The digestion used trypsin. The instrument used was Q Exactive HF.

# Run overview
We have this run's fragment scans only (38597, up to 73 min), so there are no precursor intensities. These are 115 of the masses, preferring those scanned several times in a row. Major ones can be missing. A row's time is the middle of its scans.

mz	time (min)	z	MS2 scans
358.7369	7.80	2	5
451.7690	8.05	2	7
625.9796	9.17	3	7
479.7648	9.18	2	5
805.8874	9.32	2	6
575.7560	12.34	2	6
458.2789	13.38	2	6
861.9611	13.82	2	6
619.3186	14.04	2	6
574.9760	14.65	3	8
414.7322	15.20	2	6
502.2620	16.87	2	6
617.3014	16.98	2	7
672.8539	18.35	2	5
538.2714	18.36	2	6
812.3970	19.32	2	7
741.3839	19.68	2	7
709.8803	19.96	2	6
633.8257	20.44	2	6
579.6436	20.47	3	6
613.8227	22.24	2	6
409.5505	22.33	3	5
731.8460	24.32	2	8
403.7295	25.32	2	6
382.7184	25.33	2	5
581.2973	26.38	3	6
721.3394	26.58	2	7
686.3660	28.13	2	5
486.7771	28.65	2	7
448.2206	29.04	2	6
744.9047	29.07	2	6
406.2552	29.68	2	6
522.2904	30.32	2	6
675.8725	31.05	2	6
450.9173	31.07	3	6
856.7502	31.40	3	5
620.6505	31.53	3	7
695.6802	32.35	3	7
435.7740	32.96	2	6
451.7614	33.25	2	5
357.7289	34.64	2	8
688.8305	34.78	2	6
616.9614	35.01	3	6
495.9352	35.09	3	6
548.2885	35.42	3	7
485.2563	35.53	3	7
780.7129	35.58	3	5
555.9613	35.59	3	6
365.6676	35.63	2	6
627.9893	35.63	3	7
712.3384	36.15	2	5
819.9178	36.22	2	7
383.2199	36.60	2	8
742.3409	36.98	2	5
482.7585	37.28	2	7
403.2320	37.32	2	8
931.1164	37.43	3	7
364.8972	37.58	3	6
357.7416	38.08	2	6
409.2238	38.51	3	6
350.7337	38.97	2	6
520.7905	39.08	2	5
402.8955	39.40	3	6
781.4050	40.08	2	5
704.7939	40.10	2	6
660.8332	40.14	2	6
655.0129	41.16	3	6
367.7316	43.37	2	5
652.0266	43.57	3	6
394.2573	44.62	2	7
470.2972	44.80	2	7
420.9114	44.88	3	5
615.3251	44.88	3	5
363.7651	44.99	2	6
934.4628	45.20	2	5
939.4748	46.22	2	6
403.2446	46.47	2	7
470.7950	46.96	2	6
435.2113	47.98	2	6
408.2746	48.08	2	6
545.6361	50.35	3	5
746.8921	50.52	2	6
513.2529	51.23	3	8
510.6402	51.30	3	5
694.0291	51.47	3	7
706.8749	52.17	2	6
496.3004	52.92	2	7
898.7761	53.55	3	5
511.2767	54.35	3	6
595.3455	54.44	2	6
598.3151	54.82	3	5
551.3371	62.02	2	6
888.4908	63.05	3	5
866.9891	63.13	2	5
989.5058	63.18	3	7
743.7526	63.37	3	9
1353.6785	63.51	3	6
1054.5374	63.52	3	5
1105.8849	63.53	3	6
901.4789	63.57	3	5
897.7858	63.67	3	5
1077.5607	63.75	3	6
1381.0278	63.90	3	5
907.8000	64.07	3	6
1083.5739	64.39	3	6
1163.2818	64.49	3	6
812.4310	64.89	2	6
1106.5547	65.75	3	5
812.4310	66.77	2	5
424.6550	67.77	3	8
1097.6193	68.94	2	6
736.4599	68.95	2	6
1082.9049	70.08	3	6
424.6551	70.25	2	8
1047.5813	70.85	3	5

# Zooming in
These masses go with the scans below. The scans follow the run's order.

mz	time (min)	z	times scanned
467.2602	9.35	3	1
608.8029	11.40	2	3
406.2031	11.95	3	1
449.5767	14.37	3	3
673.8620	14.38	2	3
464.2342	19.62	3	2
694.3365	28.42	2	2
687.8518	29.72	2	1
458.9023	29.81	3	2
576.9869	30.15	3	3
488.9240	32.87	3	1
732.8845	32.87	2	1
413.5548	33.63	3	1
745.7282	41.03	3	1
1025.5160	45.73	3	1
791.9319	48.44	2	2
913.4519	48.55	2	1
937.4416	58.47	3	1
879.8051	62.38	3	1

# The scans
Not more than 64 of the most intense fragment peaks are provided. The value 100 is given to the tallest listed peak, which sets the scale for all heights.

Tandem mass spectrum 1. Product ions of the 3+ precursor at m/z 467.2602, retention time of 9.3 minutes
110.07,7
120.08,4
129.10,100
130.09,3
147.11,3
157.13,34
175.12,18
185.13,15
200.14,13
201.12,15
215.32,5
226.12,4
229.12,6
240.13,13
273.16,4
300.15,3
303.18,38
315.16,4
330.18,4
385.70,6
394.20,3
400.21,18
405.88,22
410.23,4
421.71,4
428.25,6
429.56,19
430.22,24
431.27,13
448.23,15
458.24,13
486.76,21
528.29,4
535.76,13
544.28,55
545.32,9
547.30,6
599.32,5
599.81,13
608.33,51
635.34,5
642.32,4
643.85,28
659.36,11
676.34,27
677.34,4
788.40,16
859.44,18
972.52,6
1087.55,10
ID: LAKDLAENNKGAR
P(correct): 0.99
Also possible: -
Ions assigned: 157.13 is a2, 175.12 is y1, 185.13 is b2, 200.14 is int. AK, 201.12 is int. DL-CO, 229.12 is int. DL, 273.16 is y5++, 300.15 is int. DLA, 303.18 is y3, 315.16 is int. AKD, 330.18 is y6++, 385.70 is y7-H2O++, 405.88 is y11+++, 421.71 is y8-NH3++, 428.25 is b4, 429.56 is y12+++, 430.22 is y8++, 431.27 is y4, 486.76 is y9++, 528.29 is y5-NH3, 535.76 is y10-NH3++, 544.28 is y10++, 545.32 is y5, 599.32 is y11-H2O++, 599.81 is y11-NH3++, 608.33 is y11++, 642.32 is y6-NH3, 643.85 is y12++, 659.36 is y6, 788.40 is y7, 859.44 is y8, 972.52 is y9, 1087.55 is y10

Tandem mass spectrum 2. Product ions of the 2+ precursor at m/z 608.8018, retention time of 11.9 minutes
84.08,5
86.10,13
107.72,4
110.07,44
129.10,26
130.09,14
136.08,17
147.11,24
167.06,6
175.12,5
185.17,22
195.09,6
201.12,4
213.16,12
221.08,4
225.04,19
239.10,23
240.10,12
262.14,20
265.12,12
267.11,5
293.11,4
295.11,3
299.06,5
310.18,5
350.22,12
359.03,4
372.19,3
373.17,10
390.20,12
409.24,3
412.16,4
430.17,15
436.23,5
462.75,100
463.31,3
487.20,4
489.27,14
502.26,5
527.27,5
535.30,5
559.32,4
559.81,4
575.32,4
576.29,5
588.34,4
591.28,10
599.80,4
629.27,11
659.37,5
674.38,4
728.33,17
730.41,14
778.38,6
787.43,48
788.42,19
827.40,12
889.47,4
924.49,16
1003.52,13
ID: YEHGAAVVQDK
P(correct): 0.99
Also possible: -
Ions assigned: 84.08 is Imm-K-NH3, 110.07 is Imm-H, 129.10 is y1-H2O, 130.09 is y1-NH3, 136.08 is Imm-Y, 147.11 is y1, 195.09 is int. HG, 262.14 is y2, 265.12 is a2, 267.11 is int. EH, 293.11 is b2, 372.19 is y3-H2O, 373.17 is y3-NH3, 390.20 is y3, 412.16 is b3-H2O, 430.17 is b3, 462.75 is y9++, 487.20 is b4, 489.27 is y4, 527.27 is y10++, 588.34 is y5, 599.80 is precursor-H2O++, 629.27 is b6, 659.37 is y6, 728.33 is b7, 730.41 is y7, 787.43 is y8, 827.40 is b8, 924.49 is y9
Probable co-eluting peptide: VLNTNVDGKQK (2+), giving 213.16 is b2, 674.38 is y6, 788.42 is y7, 889.47 is y8, 1003.52 is y9

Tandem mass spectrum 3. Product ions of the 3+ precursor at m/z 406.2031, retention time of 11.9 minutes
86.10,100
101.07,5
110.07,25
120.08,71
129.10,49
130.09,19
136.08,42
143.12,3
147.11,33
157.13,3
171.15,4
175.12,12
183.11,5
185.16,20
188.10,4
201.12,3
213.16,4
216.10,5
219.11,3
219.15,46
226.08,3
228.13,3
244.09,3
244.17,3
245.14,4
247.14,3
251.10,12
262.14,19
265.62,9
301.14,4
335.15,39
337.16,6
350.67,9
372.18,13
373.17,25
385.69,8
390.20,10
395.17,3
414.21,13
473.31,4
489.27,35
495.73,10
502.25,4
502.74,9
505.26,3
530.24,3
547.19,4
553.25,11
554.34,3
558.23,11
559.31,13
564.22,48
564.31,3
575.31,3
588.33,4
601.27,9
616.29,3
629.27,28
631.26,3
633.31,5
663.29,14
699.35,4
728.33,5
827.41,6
Same neutral mass as scan 2, at another charge and at about the same time. The peaks in common include scan 2's b6, b7, b8, y1, y2, y3, y4 and y5.
ID: YEHGAAVVQDK
P(correct): 0.99
Also possible: -
Ions assigned: 101.07 is Imm-Q, 110.07 is Imm-H, 129.10 is y1-H2O, 130.09 is y1-NH3, 136.08 is Imm-Y, 147.11 is y1, 245.14 is y4++, 262.14 is y2, 337.16 is int. HGAA, 372.18 is y3-H2O, 373.17 is y3-NH3, 390.20 is y3, 395.17 is int. EHGA, 414.21 is b8++, 489.27 is y4, 530.24 is a5, 558.23 is b5, 588.33 is y5, 601.27 is a6, 629.27 is b6, 728.33 is b7, 827.41 is b8

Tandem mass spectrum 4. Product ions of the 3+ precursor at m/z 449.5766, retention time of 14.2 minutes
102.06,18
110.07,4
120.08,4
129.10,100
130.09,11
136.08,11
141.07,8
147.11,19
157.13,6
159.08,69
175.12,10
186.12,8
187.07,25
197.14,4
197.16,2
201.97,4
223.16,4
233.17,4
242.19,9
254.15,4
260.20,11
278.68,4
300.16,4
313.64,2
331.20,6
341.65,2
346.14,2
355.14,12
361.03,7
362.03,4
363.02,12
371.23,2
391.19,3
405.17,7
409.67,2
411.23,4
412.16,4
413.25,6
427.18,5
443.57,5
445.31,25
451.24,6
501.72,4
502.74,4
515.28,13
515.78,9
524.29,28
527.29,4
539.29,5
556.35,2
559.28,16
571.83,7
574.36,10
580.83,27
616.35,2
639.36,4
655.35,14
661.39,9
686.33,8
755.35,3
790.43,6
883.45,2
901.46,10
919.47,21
ID: N[Deamidated]AIKEESEGKLK
P(correct): 0.99
Also possible: -
Ions assigned: 102.06 is Imm-E, 129.10 is y1-H2O, 130.09 is y1-NH3, 147.11 is y1, 159.08 is a2, 186.12 is int. GK, 187.07 is b2, 223.16 is y4++, 242.19 is y2-H2O, 260.20 is y2, 278.68 is y5-H2O++, 300.16 is b3, 331.20 is y6++, 371.23 is int. IKE, 411.23 is y11+++, 443.57 is precursor-H2O+++, 445.31 is y4, 451.24 is y8-H2O++, 515.28 is y9-H2O++, 515.78 is y9-NH3++, 524.29 is y9++, 556.35 is y5-H2O, 571.83 is y10-H2O++, 574.36 is y5, 580.83 is y10++, 616.35 is y11++, 661.39 is y6, 686.33 is b6, 755.35 is b7-H2O, 790.43 is y7, 901.46 is y8-H2O, 919.47 is y8

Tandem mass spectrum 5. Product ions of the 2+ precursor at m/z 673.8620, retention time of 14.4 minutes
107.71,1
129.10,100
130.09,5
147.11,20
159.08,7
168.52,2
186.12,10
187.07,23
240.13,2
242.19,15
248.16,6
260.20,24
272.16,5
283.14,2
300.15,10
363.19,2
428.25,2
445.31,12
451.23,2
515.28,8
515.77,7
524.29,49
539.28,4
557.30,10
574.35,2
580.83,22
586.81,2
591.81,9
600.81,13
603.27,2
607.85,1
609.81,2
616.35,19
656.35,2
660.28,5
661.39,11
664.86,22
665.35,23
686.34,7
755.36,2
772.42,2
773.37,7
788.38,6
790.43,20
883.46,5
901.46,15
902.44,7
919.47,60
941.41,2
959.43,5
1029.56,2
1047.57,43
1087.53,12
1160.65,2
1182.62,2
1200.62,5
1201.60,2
The same neutral mass as scan 4, at another charge and at about the same time. Shared peaks include scan 4's y4, y5, y6, y7, y8, y9++, y10++ and y11++.
ID: N[Deamidated]AIKEESEGKLK
P(correct): 0.99
Also possible: -
Ions assigned: 129.10 is y1-H2O, 130.09 is y1-NH3, 147.11 is y1, 159.08 is a2, 186.12 is int. GK, 187.07 is b2, 242.19 is y2-H2O, 260.20 is y2, 272.16 is a3, 300.15 is b3, 428.25 is b4, 445.31 is y4, 451.23 is y8-H2O++, 515.28 is y9-H2O++, 515.77 is y9-NH3++, 524.29 is y9++, 539.28 is b5-H2O, 557.30 is b5, 574.35 is y5, 580.83 is y10++, 591.81 is b11-H2O++, 600.81 is b11++, 616.35 is y11++, 661.39 is y6, 664.86 is precursor-H2O++, 665.35 is precursor-NH3++, 686.34 is b6, 755.36 is b7-H2O, 772.42 is y7-H2O, 773.37 is b7, 790.43 is y7, 901.46 is y8-H2O, 902.44 is y8-NH3, 919.47 is y8, 941.41 is b9-H2O, 959.43 is b9, 1029.56 is y9-H2O, 1047.57 is y9, 1087.53 is b10, 1160.65 is y10

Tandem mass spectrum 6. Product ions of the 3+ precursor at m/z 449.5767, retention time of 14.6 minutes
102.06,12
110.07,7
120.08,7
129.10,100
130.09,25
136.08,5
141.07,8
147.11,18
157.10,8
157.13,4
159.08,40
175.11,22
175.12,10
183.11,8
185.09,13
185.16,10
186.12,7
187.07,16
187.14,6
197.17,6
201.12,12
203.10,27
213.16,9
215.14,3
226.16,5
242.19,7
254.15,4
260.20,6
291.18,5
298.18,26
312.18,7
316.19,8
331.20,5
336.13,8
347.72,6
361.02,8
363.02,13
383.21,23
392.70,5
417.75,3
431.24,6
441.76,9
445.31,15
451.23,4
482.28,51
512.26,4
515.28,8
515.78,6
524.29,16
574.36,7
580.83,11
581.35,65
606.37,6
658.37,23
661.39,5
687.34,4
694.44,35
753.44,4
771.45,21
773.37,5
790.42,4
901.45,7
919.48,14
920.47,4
The same precursor as scan 4 and at about the same time. Shared peaks include that scan's y2, y4, y5, y6, y6++, y8, y9++ and y10++.
ID: N[Deamidated]AIKEESEGKLK
P(correct): 0.98
Also possible: -
Ions assigned: 102.06 is Imm-E, 129.10 is y1-H2O, 130.09 is y1-NH3, 147.11 is y1, 159.08 is a2, 187.07 is b2, 242.19 is y2-H2O, 260.20 is y2, 331.20 is y6++, 445.31 is y4, 451.23 is y8-H2O++, 515.28 is y9-H2O++, 515.78 is y9-NH3++, 524.29 is y9++, 574.36 is y5, 580.83 is y10++, 661.39 is y6, 773.37 is b7, 919.48 is y8

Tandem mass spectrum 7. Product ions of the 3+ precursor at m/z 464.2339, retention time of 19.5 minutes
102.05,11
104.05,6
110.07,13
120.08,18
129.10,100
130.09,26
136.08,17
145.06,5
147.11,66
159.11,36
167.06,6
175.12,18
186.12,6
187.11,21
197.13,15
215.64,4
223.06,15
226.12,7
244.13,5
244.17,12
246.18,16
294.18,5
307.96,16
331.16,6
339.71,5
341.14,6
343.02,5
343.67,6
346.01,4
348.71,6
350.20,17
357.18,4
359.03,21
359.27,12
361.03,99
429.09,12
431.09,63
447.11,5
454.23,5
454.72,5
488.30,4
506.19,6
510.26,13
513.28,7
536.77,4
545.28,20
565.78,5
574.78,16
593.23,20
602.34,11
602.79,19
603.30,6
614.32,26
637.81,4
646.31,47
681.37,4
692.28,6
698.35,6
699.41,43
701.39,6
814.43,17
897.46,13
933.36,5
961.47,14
ID: VSDKM[Oxidation]DPNELVK
P(correct): 0.99
Also possible: -
Ions assigned: 102.05 is Imm-E, 104.05 is Imm-M, 129.10 is y1-H2O, 130.09 is y1-NH3, 147.11 is y1, 159.11 is a2, 187.11 is b2, 246.18 is y2, 331.16 is int. SDK, 341.14 is int. PNE, 350.20 is y6++, 357.18 is int. NEL, 359.27 is y3, 454.23 is int. PNEL, 488.30 is y4, 506.19 is int. DKM[Oxidation]D, 513.28 is y9-CH4SO++, 536.77 is y9-NH3++, 545.28 is y9++, 602.34 is y5, 602.79 is y10++, 614.32 is y11-CH4SO++, 637.81 is y11-NH3++, 646.31 is y11++, 692.28 is b6, 699.41 is y6, 814.43 is y7, 897.46 is y8-CH4SO, 961.47 is y8

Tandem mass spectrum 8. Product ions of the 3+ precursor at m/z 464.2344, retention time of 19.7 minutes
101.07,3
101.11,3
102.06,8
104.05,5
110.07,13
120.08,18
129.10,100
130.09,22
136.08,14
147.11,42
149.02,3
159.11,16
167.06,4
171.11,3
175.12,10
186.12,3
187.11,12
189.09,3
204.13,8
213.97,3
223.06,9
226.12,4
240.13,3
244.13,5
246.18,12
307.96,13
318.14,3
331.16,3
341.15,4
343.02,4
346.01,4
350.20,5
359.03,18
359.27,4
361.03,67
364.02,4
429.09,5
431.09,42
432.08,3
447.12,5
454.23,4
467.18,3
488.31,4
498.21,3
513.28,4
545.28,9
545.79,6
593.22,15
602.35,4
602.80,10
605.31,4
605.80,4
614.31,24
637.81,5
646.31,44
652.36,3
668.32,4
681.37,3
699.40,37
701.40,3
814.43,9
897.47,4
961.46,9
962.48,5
Same precursor as scan 7 and at about the same time. Shared peaks include that scan's y5, y6, y6++, y7, y8, y9++, y10++ and y11++.
ID: VSDKM[Oxidation]DPNELVK
P(correct): 0.99
Also possible: -
Ions assigned: 101.11 is Imm-K, 102.06 is Imm-E, 104.05 is Imm-M, 129.10 is y1-H2O, 130.09 is y1-NH3, 147.11 is y1, 159.11 is a2, 187.11 is b2, 246.18 is y2, 331.16 is int. SDK, 341.15 is int. PNE, 350.20 is y6++, 359.27 is y3, 454.23 is int. PNEL, 488.31 is y4, 513.28 is y9-CH4SO++, 545.28 is y9++, 602.35 is y5, 602.80 is y10++, 614.31 is y11-CH4SO++, 646.31 is y11++, 699.40 is y6, 814.43 is y7, 897.47 is y8-CH4SO, 961.46 is y8

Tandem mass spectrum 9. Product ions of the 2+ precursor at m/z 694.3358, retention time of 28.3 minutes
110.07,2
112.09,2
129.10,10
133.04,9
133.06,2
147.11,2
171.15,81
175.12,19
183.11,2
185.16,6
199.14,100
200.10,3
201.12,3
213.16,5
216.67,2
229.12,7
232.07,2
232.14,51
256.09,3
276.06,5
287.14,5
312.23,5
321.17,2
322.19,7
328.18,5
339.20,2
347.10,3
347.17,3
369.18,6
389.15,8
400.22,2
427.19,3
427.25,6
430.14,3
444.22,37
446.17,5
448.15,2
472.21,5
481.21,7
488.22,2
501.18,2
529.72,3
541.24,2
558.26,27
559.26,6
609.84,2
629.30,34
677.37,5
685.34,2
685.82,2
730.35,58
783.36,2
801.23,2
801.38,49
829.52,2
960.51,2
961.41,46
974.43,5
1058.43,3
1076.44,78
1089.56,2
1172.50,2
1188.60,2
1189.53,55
ID: VVIDC[Carbamidomethyl]ATANPDGR
P(correct): 0.50
Also possible: VVLDC[Carbamidomethyl]ATANPDGR, probability 0.50
The sequence fits with Ile and with Leu.
Ions assigned, taking the likeliest candidate: 112.09 is Imm-R-NH3, 133.04 is Imm-C(cam), 171.15 is a2, 175.12 is y1, 185.16 is int. VI-CO, 199.14 is b2, 201.12 is int. ID-CO, 213.16 is int. VI, 229.12 is int. ID, 232.07 is int. C[Carbamidomethyl]A, 232.14 is y2, 276.06 is int. DC[Carbamidomethyl], 312.23 is b3, 328.18 is int. VID, 347.10 is int. DC[Carbamidomethyl]A, 347.17 is y3, 389.15 is int. IDC[Carbamidomethyl], 427.19 is y4-NH3, 427.25 is b4, 444.22 is y4, 448.15 is int. DC[Carbamidomethyl]AT, 472.21 is y9-H2O++, 481.21 is y9++, 529.72 is y10-H2O++, 541.24 is y5-NH3, 558.26 is y5, 629.30 is y6, 685.34 is precursor-H2O++, 685.82 is precursor-NH3++, 730.35 is y7, 801.38 is y8, 961.41 is y9, 1058.43 is y10-H2O, 1076.44 is y10, 1172.50 is y11-NH3, 1189.53 is y11

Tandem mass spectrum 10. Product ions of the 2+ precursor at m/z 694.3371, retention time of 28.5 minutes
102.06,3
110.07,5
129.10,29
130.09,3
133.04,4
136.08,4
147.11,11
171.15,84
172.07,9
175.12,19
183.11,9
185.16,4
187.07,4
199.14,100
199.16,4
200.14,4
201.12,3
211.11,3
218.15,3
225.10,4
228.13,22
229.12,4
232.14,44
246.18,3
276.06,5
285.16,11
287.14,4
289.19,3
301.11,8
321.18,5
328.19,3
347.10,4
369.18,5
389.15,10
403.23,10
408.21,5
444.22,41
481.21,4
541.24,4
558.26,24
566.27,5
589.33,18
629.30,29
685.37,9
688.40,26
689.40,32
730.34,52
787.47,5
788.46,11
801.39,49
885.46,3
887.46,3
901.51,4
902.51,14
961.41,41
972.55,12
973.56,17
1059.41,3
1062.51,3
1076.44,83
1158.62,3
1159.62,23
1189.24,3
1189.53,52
ID: VVIDC[Carbamidomethyl]ATANPDGR
P(correct): 0.50
Also possible: VVLDC[Carbamidomethyl]ATANPDGR, probability 0.50
The sequence fits with Ile and with Leu.
Ions assigned, taking the likeliest candidate: 133.04 is Imm-C(cam), 171.15 is a2, 175.12 is y1, 199.14 is b2, 201.12 is int. ID-CO, 229.12 is int. ID, 232.14 is y2, 276.06 is int. DC[Carbamidomethyl], 328.19 is int. VID, 347.10 is int. DC[Carbamidomethyl]A, 389.15 is int. IDC[Carbamidomethyl], 444.22 is y4, 481.21 is y9++, 541.24 is y5-NH3, 558.26 is y5, 629.30 is y6, 730.34 is y7, 801.39 is y8, 961.41 is y9, 1059.41 is y10-NH3, 1076.44 is y10, 1189.53 is y11

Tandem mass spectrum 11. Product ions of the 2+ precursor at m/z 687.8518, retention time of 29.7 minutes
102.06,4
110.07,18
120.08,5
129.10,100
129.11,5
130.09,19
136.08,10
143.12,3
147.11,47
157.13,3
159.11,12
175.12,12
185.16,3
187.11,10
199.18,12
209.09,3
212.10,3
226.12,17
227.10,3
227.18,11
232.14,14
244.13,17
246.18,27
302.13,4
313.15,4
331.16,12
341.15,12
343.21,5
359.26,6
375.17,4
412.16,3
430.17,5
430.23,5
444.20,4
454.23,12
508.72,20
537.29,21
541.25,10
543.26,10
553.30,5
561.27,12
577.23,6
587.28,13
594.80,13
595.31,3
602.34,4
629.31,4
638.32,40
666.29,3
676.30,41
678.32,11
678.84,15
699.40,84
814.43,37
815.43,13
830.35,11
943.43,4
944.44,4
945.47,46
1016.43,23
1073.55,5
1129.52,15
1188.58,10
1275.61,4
Relative to scan 7, this peptide measures about 15.99 Da lighter. Shared peaks include that scan's b2, y1, y2, y3, y5, y6 and y7. Shifted by that mass, divided by the ion's charge: scan 7's b6 to 676.30, y8 to 945.47, y9++ to 537.29, y10++ to 594.80, y11++ to 638.32.
ID: VSDKMDPNELVK
P(correct): 0.99
Also possible: -
Ions assigned: 102.06 is Imm-E, 129.10 is y1-H2O, 130.09 is y1-NH3, 147.11 is y1, 159.11 is a2, 187.11 is b2, 212.10 is int. PN, 244.13 is int. DK, 246.18 is y2, 302.13 is b3, 313.15 is int. SDK-H2O, 331.16 is int. SDK, 341.15 is int. PNE, 359.26 is y3, 375.17 is int. DKM, 430.23 is b4, 444.20 is b8++, 454.23 is int. PNEL, 508.72 is b9++, 537.29 is y9++, 543.26 is b5-H2O, 553.30 is int. PNELV, 561.27 is b5, 594.80 is y10++, 602.34 is y5, 629.31 is y11-H2O++, 638.32 is y11++, 676.30 is b6, 678.84 is precursor-H2O++, 699.40 is y6, 814.43 is y7, 945.47 is y8, 1016.43 is b9, 1073.55 is y9, 1129.52 is b10, 1188.58 is y10, 1275.61 is y11

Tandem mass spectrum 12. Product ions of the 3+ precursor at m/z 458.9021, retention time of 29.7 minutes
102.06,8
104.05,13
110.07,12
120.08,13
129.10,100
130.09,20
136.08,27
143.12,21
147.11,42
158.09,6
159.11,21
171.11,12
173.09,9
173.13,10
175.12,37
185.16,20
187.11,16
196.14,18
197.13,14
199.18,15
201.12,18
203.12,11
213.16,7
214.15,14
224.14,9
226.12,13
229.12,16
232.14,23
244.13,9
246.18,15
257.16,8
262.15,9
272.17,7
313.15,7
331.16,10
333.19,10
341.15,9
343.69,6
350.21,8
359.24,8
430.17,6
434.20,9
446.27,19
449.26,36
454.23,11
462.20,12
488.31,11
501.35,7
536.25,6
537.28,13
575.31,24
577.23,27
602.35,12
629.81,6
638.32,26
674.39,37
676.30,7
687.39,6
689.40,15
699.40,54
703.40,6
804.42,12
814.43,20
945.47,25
The same neutral mass as scan 11, at another charge and at about the same time. Recurring here: scan 11's y1, y2, y5, y6, y7, y8, y9++ and y11++.
ID: VSDKMDPNELVK
P(correct): 0.99
Also possible: -
Ions assigned: 102.06 is Imm-E, 104.05 is Imm-M, 129.10 is y1-H2O, 130.09 is y1-NH3, 147.11 is y1, 159.11 is a2, 187.11 is b2, 246.18 is y2, 313.15 is int. SDK-H2O, 331.16 is int. SDK, 341.15 is int. PNE, 350.21 is y6++, 454.23 is int. PNEL, 462.20 is int. SDKM, 488.31 is y4, 537.28 is y9++, 602.35 is y5, 638.32 is y11++, 676.30 is b6, 699.40 is y6, 814.43 is y7, 945.47 is y8

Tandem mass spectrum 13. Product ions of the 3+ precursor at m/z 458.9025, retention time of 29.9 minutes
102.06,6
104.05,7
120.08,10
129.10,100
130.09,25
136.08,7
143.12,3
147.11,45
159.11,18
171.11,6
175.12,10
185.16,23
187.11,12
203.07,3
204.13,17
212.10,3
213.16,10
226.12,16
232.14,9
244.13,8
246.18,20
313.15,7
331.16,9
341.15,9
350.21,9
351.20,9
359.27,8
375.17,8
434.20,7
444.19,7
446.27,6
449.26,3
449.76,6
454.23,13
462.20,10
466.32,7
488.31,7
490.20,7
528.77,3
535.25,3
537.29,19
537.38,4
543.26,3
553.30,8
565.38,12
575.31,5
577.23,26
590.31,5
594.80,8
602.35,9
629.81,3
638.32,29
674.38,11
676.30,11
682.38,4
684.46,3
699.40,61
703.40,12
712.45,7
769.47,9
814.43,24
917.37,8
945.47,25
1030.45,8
Same precursor as scan 12 and at about the same time. Shared peaks include scan 12's y4, y5, y6, y6++, y7, y8, y9++ and y11++.
ID: VSDKMDPNELVK
P(correct): 0.99
Also possible: -
Ions assigned: 102.06 is Imm-E, 104.05 is Imm-M, 129.10 is y1-H2O, 130.09 is y1-NH3, 147.11 is y1, 159.11 is a2, 185.16 is int. LV-CO, 187.11 is b2, 203.07 is int. SD, 212.10 is int. PN, 213.16 is int. LV, 244.13 is int. DK, 246.18 is y2, 313.15 is int. SDK-H2O, 331.16 is int. SDK, 341.15 is int. PNE, 350.21 is y6++, 359.27 is y3, 375.17 is int. DKM, 454.23 is int. PNEL, 462.20 is int. SDKM, 488.31 is y4, 490.20 is int. DKMD, 528.77 is y9-NH3++, 537.29 is y9++, 543.26 is b5-H2O, 553.30 is int. PNELV, 594.80 is y10++, 602.35 is y5, 638.32 is y11++, 676.30 is b6, 699.40 is y6, 814.43 is y7, 945.47 is y8

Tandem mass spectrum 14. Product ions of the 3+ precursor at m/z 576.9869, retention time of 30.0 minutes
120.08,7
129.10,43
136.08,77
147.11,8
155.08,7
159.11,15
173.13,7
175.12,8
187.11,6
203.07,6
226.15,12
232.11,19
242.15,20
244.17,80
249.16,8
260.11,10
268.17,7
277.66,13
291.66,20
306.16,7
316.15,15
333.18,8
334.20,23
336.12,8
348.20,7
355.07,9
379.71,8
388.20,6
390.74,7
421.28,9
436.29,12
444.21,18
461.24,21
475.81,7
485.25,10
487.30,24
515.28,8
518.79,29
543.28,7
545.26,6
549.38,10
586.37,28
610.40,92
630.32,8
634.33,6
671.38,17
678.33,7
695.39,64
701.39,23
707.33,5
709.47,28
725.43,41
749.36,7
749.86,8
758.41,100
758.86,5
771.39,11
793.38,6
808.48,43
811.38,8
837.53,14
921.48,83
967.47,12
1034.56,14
ID: C[Carbamidomethyl]VKPPIIYGDVSRPK
P(correct): 0.99
Also possible: -
Ions assigned: 129.10 is y1-H2O, 136.08 is Imm-Y, 147.11 is y1, 159.11 is int. VS-CO, 187.11 is int. VS, 226.15 is y2-H2O, 232.11 is a2, 244.17 is y2, 260.11 is b2, 291.66 is b5++, 336.12 is int. YGD, 348.20 is b6++, 379.71 is y7++, 388.20 is b3, 421.28 is int. PPII, 436.29 is int. KPPI, 461.24 is y8++, 485.25 is b4, 487.30 is y4, 586.37 is y5, 671.38 is y12++, 695.39 is b6, 701.39 is y6, 758.41 is y7, 808.48 is b7, 921.48 is y8, 1034.56 is y9

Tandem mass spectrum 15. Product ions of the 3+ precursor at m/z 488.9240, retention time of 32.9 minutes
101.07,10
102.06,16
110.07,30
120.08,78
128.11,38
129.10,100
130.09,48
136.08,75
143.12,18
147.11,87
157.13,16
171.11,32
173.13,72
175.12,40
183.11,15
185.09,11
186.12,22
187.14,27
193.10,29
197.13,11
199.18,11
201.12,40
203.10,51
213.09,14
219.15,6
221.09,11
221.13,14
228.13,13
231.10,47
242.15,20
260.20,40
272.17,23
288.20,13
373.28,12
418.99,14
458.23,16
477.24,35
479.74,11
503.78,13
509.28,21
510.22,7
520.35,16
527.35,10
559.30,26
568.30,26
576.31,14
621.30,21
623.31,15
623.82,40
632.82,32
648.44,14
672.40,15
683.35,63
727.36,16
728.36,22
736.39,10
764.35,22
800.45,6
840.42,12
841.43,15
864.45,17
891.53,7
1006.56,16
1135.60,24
ID: TVEEDNEKFLLK
P(correct): 0.99
Also possible: -
Ions assigned: 102.06 is Imm-E, 120.08 is Imm-F, 129.10 is y1-H2O, 130.09 is y1-NH3, 147.11 is y1, 173.13 is a2, 183.11 is b2-H2O, 187.14 is y3++, 201.12 is b2, 260.20 is y2, 373.28 is y3, 503.78 is y8++, 520.35 is y4, 559.30 is y9-H2O++, 568.30 is y9++, 623.82 is y10-H2O++, 632.82 is y10++, 648.44 is y5, 891.53 is y7, 1006.56 is y8, 1135.60 is y9

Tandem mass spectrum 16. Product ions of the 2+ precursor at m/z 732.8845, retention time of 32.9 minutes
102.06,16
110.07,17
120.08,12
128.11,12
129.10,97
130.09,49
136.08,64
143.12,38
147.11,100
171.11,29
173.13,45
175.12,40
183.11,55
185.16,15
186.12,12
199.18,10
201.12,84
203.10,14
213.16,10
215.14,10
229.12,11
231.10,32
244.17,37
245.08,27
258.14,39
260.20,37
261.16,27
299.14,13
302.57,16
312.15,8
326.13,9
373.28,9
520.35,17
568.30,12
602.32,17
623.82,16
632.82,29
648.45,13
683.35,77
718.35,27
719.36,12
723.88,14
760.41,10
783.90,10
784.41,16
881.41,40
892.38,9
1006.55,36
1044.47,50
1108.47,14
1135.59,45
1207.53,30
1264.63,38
The same neutral mass as scan 15, at another charge and at about the same time. Shared peaks include that scan's y2, y3, y4, y5, y8, y9, y9++ and y10++.
ID: TVEEDNEKFLLK
P(correct): 0.99
Also possible: -
Ions assigned: 102.06 is Imm-E, 120.08 is Imm-F, 129.10 is y1-H2O, 130.09 is y1-NH3, 147.11 is y1, 173.13 is a2, 183.11 is b2-H2O, 201.12 is b2, 229.12 is int. VE, 245.08 is int. ED, 258.14 is int. EK, 260.20 is y2, 261.16 is int. FL, 312.15 is b3-H2O, 373.28 is y3, 520.35 is y4, 568.30 is y9++, 623.82 is y10-H2O++, 632.82 is y10++, 648.45 is y5, 723.88 is precursor-H2O++, 1006.55 is y8, 1135.59 is y9, 1264.63 is y10

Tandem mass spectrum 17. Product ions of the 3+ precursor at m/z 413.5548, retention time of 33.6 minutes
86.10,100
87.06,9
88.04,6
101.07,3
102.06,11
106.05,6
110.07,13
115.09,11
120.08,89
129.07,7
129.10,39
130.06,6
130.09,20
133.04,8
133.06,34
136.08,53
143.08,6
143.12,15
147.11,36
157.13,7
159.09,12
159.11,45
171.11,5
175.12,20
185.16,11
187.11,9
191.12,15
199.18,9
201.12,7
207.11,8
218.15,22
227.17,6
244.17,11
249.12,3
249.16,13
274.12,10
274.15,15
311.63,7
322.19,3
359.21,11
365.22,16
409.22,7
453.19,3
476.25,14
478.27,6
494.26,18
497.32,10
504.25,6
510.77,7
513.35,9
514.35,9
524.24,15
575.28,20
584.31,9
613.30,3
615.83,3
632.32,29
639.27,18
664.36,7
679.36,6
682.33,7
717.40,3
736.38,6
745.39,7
ID: AFREAGLEFAK
P(correct): 0.99
Also possible: -
Ions assigned: 86.10 is Imm-L/I, 101.07 is int. AG-CO, 102.06 is Imm-E, 120.08 is Imm-F, 129.07 is int. AG, 129.10 is y1-H2O, 130.09 is y1-NH3, 143.12 is int. GL-CO, 147.11 is y1, 171.11 is int. GL, 191.12 is a2, 201.12 is y2-NH3, 218.15 is y2, 359.21 is y7-H2O++, 365.22 is y3, 476.25 is y4-H2O, 494.26 is y4, 504.25 is b4, 510.77 is y9++, 584.31 is y10++, 632.32 is b6, 664.36 is y6, 717.40 is y7-H2O, 745.39 is b7

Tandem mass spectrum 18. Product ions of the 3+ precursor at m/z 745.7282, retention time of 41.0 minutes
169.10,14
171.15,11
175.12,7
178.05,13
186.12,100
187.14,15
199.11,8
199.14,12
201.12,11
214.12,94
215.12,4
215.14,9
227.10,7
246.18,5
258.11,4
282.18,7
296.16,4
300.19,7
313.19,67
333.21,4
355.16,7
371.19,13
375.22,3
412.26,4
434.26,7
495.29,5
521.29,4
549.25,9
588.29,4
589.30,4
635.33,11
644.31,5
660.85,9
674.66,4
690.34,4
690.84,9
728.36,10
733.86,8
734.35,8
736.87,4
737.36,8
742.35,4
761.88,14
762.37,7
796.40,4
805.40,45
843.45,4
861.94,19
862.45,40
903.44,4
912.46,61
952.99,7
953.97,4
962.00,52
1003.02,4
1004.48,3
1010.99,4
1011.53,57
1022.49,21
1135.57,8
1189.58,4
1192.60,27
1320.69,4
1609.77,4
ID: NVVVTISSDKGLC[Carbamidomethyl]GGINSTSVK
P(correct): 0.99
Also possible: -
Ions assigned: 171.15 is int. VV-CO, 186.12 is a2, 187.14 is int. TI-CO, 199.14 is int. VV, 201.12 is int. VT, 214.12 is b2, 215.14 is int. TI, 246.18 is y2, 282.18 is int. VVT-H2O, 296.16 is b3-NH3, 300.19 is int. VVT, 313.19 is b3, 333.21 is y3, 412.26 is b4, 434.26 is y4, 495.29 is b5-H2O, 521.29 is y5, 588.29 is y12-NH3++, 635.33 is y6, 660.85 is y13++, 761.88 is y15++, 796.40 is y16-H2O++, 805.40 is y16++, 861.94 is y17++, 862.45 is y9, 903.44 is y18-H2O++, 912.46 is y18++, 952.99 is y19-H2O++, 962.00 is y19++, 1003.02 is y20-NH3++, 1004.48 is y10-H2O, 1011.53 is y20++, 1022.49 is y10, 1135.57 is y11, 1192.60 is y12, 1320.69 is y13, 1609.77 is y16

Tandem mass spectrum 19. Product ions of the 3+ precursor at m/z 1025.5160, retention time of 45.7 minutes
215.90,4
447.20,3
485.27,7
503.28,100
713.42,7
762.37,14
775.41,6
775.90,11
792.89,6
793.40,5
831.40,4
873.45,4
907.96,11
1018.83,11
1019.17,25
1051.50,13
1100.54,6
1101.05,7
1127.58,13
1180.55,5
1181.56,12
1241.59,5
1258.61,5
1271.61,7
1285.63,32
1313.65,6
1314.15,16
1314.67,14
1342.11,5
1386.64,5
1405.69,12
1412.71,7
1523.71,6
ID: KGC[Carbamidomethyl]TPSQLALAWVHHQGNDVC[Carbamidomethyl]PIPGTTK with an M+2 precursor
P(correct): 0.90
Also possible: -
Ions assigned: 447.20 is b4, 485.27 is y5-H2O, 503.28 is y5, 713.42 is y7, 762.37 is y14++, 775.41 is b14++, 775.90 is b14++ isotope, 873.45 is y8, 907.96 is b16++, 1018.83 is precursor-H2O+++, 1019.17 is precursor-NH3+++, 1100.54 is b20++, 1101.05 is y20++, 1127.58 is b11, 1180.55 is b21++, 1241.59 is y12-NH3, 1258.61 is y12, 1285.63 is b23++, 1313.65 is b12, 1386.64 is y13, 1412.71 is b13, 1523.71 is y14

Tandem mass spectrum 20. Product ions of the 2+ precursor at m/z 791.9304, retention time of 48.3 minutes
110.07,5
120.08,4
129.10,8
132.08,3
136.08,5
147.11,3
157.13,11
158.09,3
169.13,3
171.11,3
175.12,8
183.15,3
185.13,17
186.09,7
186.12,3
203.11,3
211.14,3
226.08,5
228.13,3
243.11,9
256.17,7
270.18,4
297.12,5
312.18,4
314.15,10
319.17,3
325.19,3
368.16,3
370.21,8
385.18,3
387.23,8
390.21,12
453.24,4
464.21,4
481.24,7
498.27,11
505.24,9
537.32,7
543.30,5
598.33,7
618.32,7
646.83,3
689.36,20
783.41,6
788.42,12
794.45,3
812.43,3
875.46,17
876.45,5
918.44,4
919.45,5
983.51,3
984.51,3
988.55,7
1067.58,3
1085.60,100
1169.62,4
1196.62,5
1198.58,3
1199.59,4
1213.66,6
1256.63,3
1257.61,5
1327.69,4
ID: ALANQPVSVAIEASGR
P(correct): 0.99
Also possible: -
Ions assigned: 157.13 is a2, 158.09 is y1-NH3, 171.11 is int. VA, 175.12 is y1, 185.13 is b2, 186.09 is int. AN, 243.11 is int. NQ, 256.17 is b3, 314.15 is int. ANQ, 319.17 is y3, 325.19 is int. QPV, 370.21 is b4, 390.21 is y4, 481.24 is b5-NH3, 498.27 is b5, 543.30 is y11++, 598.33 is y12-H2O++, 783.41 is precursor-NH3++, 988.55 is y10, 1067.58 is y11-H2O, 1085.60 is y11, 1196.62 is y12-NH3, 1213.66 is y12, 1327.69 is y13

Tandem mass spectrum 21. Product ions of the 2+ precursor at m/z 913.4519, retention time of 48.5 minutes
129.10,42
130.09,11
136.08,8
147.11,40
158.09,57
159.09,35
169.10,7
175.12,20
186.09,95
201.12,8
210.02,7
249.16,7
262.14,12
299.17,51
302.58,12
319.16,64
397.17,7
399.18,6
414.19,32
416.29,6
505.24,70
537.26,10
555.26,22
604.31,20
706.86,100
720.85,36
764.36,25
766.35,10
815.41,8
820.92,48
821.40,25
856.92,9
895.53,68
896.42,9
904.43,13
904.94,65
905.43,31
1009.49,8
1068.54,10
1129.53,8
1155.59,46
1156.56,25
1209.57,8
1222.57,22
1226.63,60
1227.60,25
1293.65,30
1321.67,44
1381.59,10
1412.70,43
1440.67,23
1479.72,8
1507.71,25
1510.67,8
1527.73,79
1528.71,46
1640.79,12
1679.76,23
ID: NAIDWASRPPNVWGDK
P(correct): 0.99
Also possible: -
Ions assigned: 129.10 is y1-H2O, 130.09 is y1-NH3, 147.11 is y1, 158.09 is a2, 159.09 is Imm-W, 186.09 is b2, 262.14 is y2, 299.17 is b3, 319.16 is y3, 397.17 is b4-NH3, 414.19 is b4, 505.24 is y4, 604.31 is y5, 706.86 is y12++, 764.36 is y13++, 815.41 is y7, 820.92 is y14++, 896.42 is b8-H2O, 904.43 is precursor-H2O++, 904.94 is precursor-NH3++, 1068.54 is y9, 1155.59 is y10, 1226.63 is y11, 1321.67 is b12, 1412.70 is y12, 1527.73 is y13, 1640.79 is y14

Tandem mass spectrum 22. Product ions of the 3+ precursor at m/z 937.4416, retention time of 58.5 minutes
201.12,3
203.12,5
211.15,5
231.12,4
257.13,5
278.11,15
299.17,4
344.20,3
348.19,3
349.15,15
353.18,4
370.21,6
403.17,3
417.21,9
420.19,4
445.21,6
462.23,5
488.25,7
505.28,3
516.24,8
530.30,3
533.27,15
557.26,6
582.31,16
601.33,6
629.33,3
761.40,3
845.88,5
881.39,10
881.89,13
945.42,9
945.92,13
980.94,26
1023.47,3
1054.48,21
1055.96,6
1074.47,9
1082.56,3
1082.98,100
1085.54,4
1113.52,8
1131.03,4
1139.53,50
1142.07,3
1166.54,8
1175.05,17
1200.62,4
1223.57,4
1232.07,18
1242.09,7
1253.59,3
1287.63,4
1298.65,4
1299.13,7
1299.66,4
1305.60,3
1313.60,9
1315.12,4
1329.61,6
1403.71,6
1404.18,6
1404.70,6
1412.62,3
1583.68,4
ID: ALYNALGFAQANFSNDMERDYIMR
P(correct): 0.99
Also possible: -
Ions assigned: 278.11 is int. YN, 299.17 is int. NAL, 348.19 is b3, 349.15 is int. YNA, 420.19 is int. ANFS, 445.21 is b4-NH3, 462.23 is b4, 505.28 is a5, 516.24 is b5-NH3, 533.27 is b5, 557.26 is y8++, 582.31 is y4, 629.33 is b6-NH3, 845.88 is y13++, 881.39 is y14++, 881.89 is y14++ isotope, 945.42 is y15++, 945.92 is y15++ isotope, 980.94 is y16++, 1054.48 is y17++, 1074.47 is y18-NH3++, 1082.98 is y18++, 1113.52 is y8, 1139.53 is y19++, 1166.54 is y20-NH3++, 1175.05 is y20++, 1223.57 is y21-NH3++, 1232.07 is y21++, 1313.60 is y22++, 1412.62 is y11-NH3

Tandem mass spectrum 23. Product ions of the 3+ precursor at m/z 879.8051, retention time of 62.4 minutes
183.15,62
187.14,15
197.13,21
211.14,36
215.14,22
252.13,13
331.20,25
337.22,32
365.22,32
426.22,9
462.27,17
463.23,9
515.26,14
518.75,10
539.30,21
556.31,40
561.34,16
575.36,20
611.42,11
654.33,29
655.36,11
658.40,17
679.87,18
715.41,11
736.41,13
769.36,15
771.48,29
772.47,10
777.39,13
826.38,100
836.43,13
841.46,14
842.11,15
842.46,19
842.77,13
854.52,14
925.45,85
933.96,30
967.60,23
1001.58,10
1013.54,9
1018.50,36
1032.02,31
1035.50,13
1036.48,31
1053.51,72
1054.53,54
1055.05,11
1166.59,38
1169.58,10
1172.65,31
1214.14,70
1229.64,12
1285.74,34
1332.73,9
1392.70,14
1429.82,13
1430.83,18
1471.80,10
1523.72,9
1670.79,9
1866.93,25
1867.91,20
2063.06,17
ID: LPPGPIPVPVFGNWLQVGDDLNHR
P(correct): 0.98
Also possible: -
Ions assigned: 183.15 is a2, 197.13 is int. PV, 211.14 is b2, 252.13 is int. PPG, 337.22 is a4, 365.22 is b4, 426.22 is y3, 462.27 is b5, 463.23 is y8++, 515.26 is int. PVFGN, 518.75 is y9-NH3++, 539.30 is y4, 561.34 is int. PGPIPV, 575.36 is b6, 654.33 is y5, 769.36 is y6, 771.48 is b8, 826.38 is y7, 842.11 is y23+++, 925.45 is y8, 933.96 is y16++, 967.60 is b10, 1032.02 is y18++, 1035.50 is y9-H2O, 1036.48 is y9-NH3, 1053.51 is y9, 1166.59 is y10, 1214.14 is y22++, 1285.74 is b13, 1471.80 is b14, 1523.72 is y13, 1670.79 is y14, 1866.93 is y16, 2063.06 is y18

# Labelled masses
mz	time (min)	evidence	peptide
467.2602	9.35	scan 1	LAKDLAENNKGAR
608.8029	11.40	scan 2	YEHGAAVVQDK
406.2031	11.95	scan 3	YEHGAAVVQDK
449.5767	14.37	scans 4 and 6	N[Deamidated]AIKEESEGKLK
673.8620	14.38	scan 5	N[Deamidated]AIKEESEGKLK
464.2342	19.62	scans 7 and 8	VSDKM[Oxidation]DPNELVK
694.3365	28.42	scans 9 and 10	VVIDC[Carbamidomethyl]ATANPDGR (I or L uncertain)
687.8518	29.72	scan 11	VSDKMDPNELVK
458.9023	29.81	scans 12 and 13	VSDKMDPNELVK
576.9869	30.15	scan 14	C[Carbamidomethyl]VKPPIIYGDVSRPK
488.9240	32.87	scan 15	TVEEDNEKFLLK
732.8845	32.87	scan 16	TVEEDNEKFLLK
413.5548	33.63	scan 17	AFREAGLEFAK
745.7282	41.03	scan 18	NVVVTISSDKGLC[Carbamidomethyl]GGINSTSVK
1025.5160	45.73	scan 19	KGC[Carbamidomethyl]TPSQLALAWVHHQGNDVC[Carbamidomethyl]PIPGTTK with an M+2 precursor
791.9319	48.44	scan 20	ALANQPVSVAIEASGR
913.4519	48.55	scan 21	NAIDWASRPPNVWGDK
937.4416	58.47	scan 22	ALYNALGFAQANFSNDMERDYIMR
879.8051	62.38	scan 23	LPPGPIPVPVFGNWLQVGDDLNHR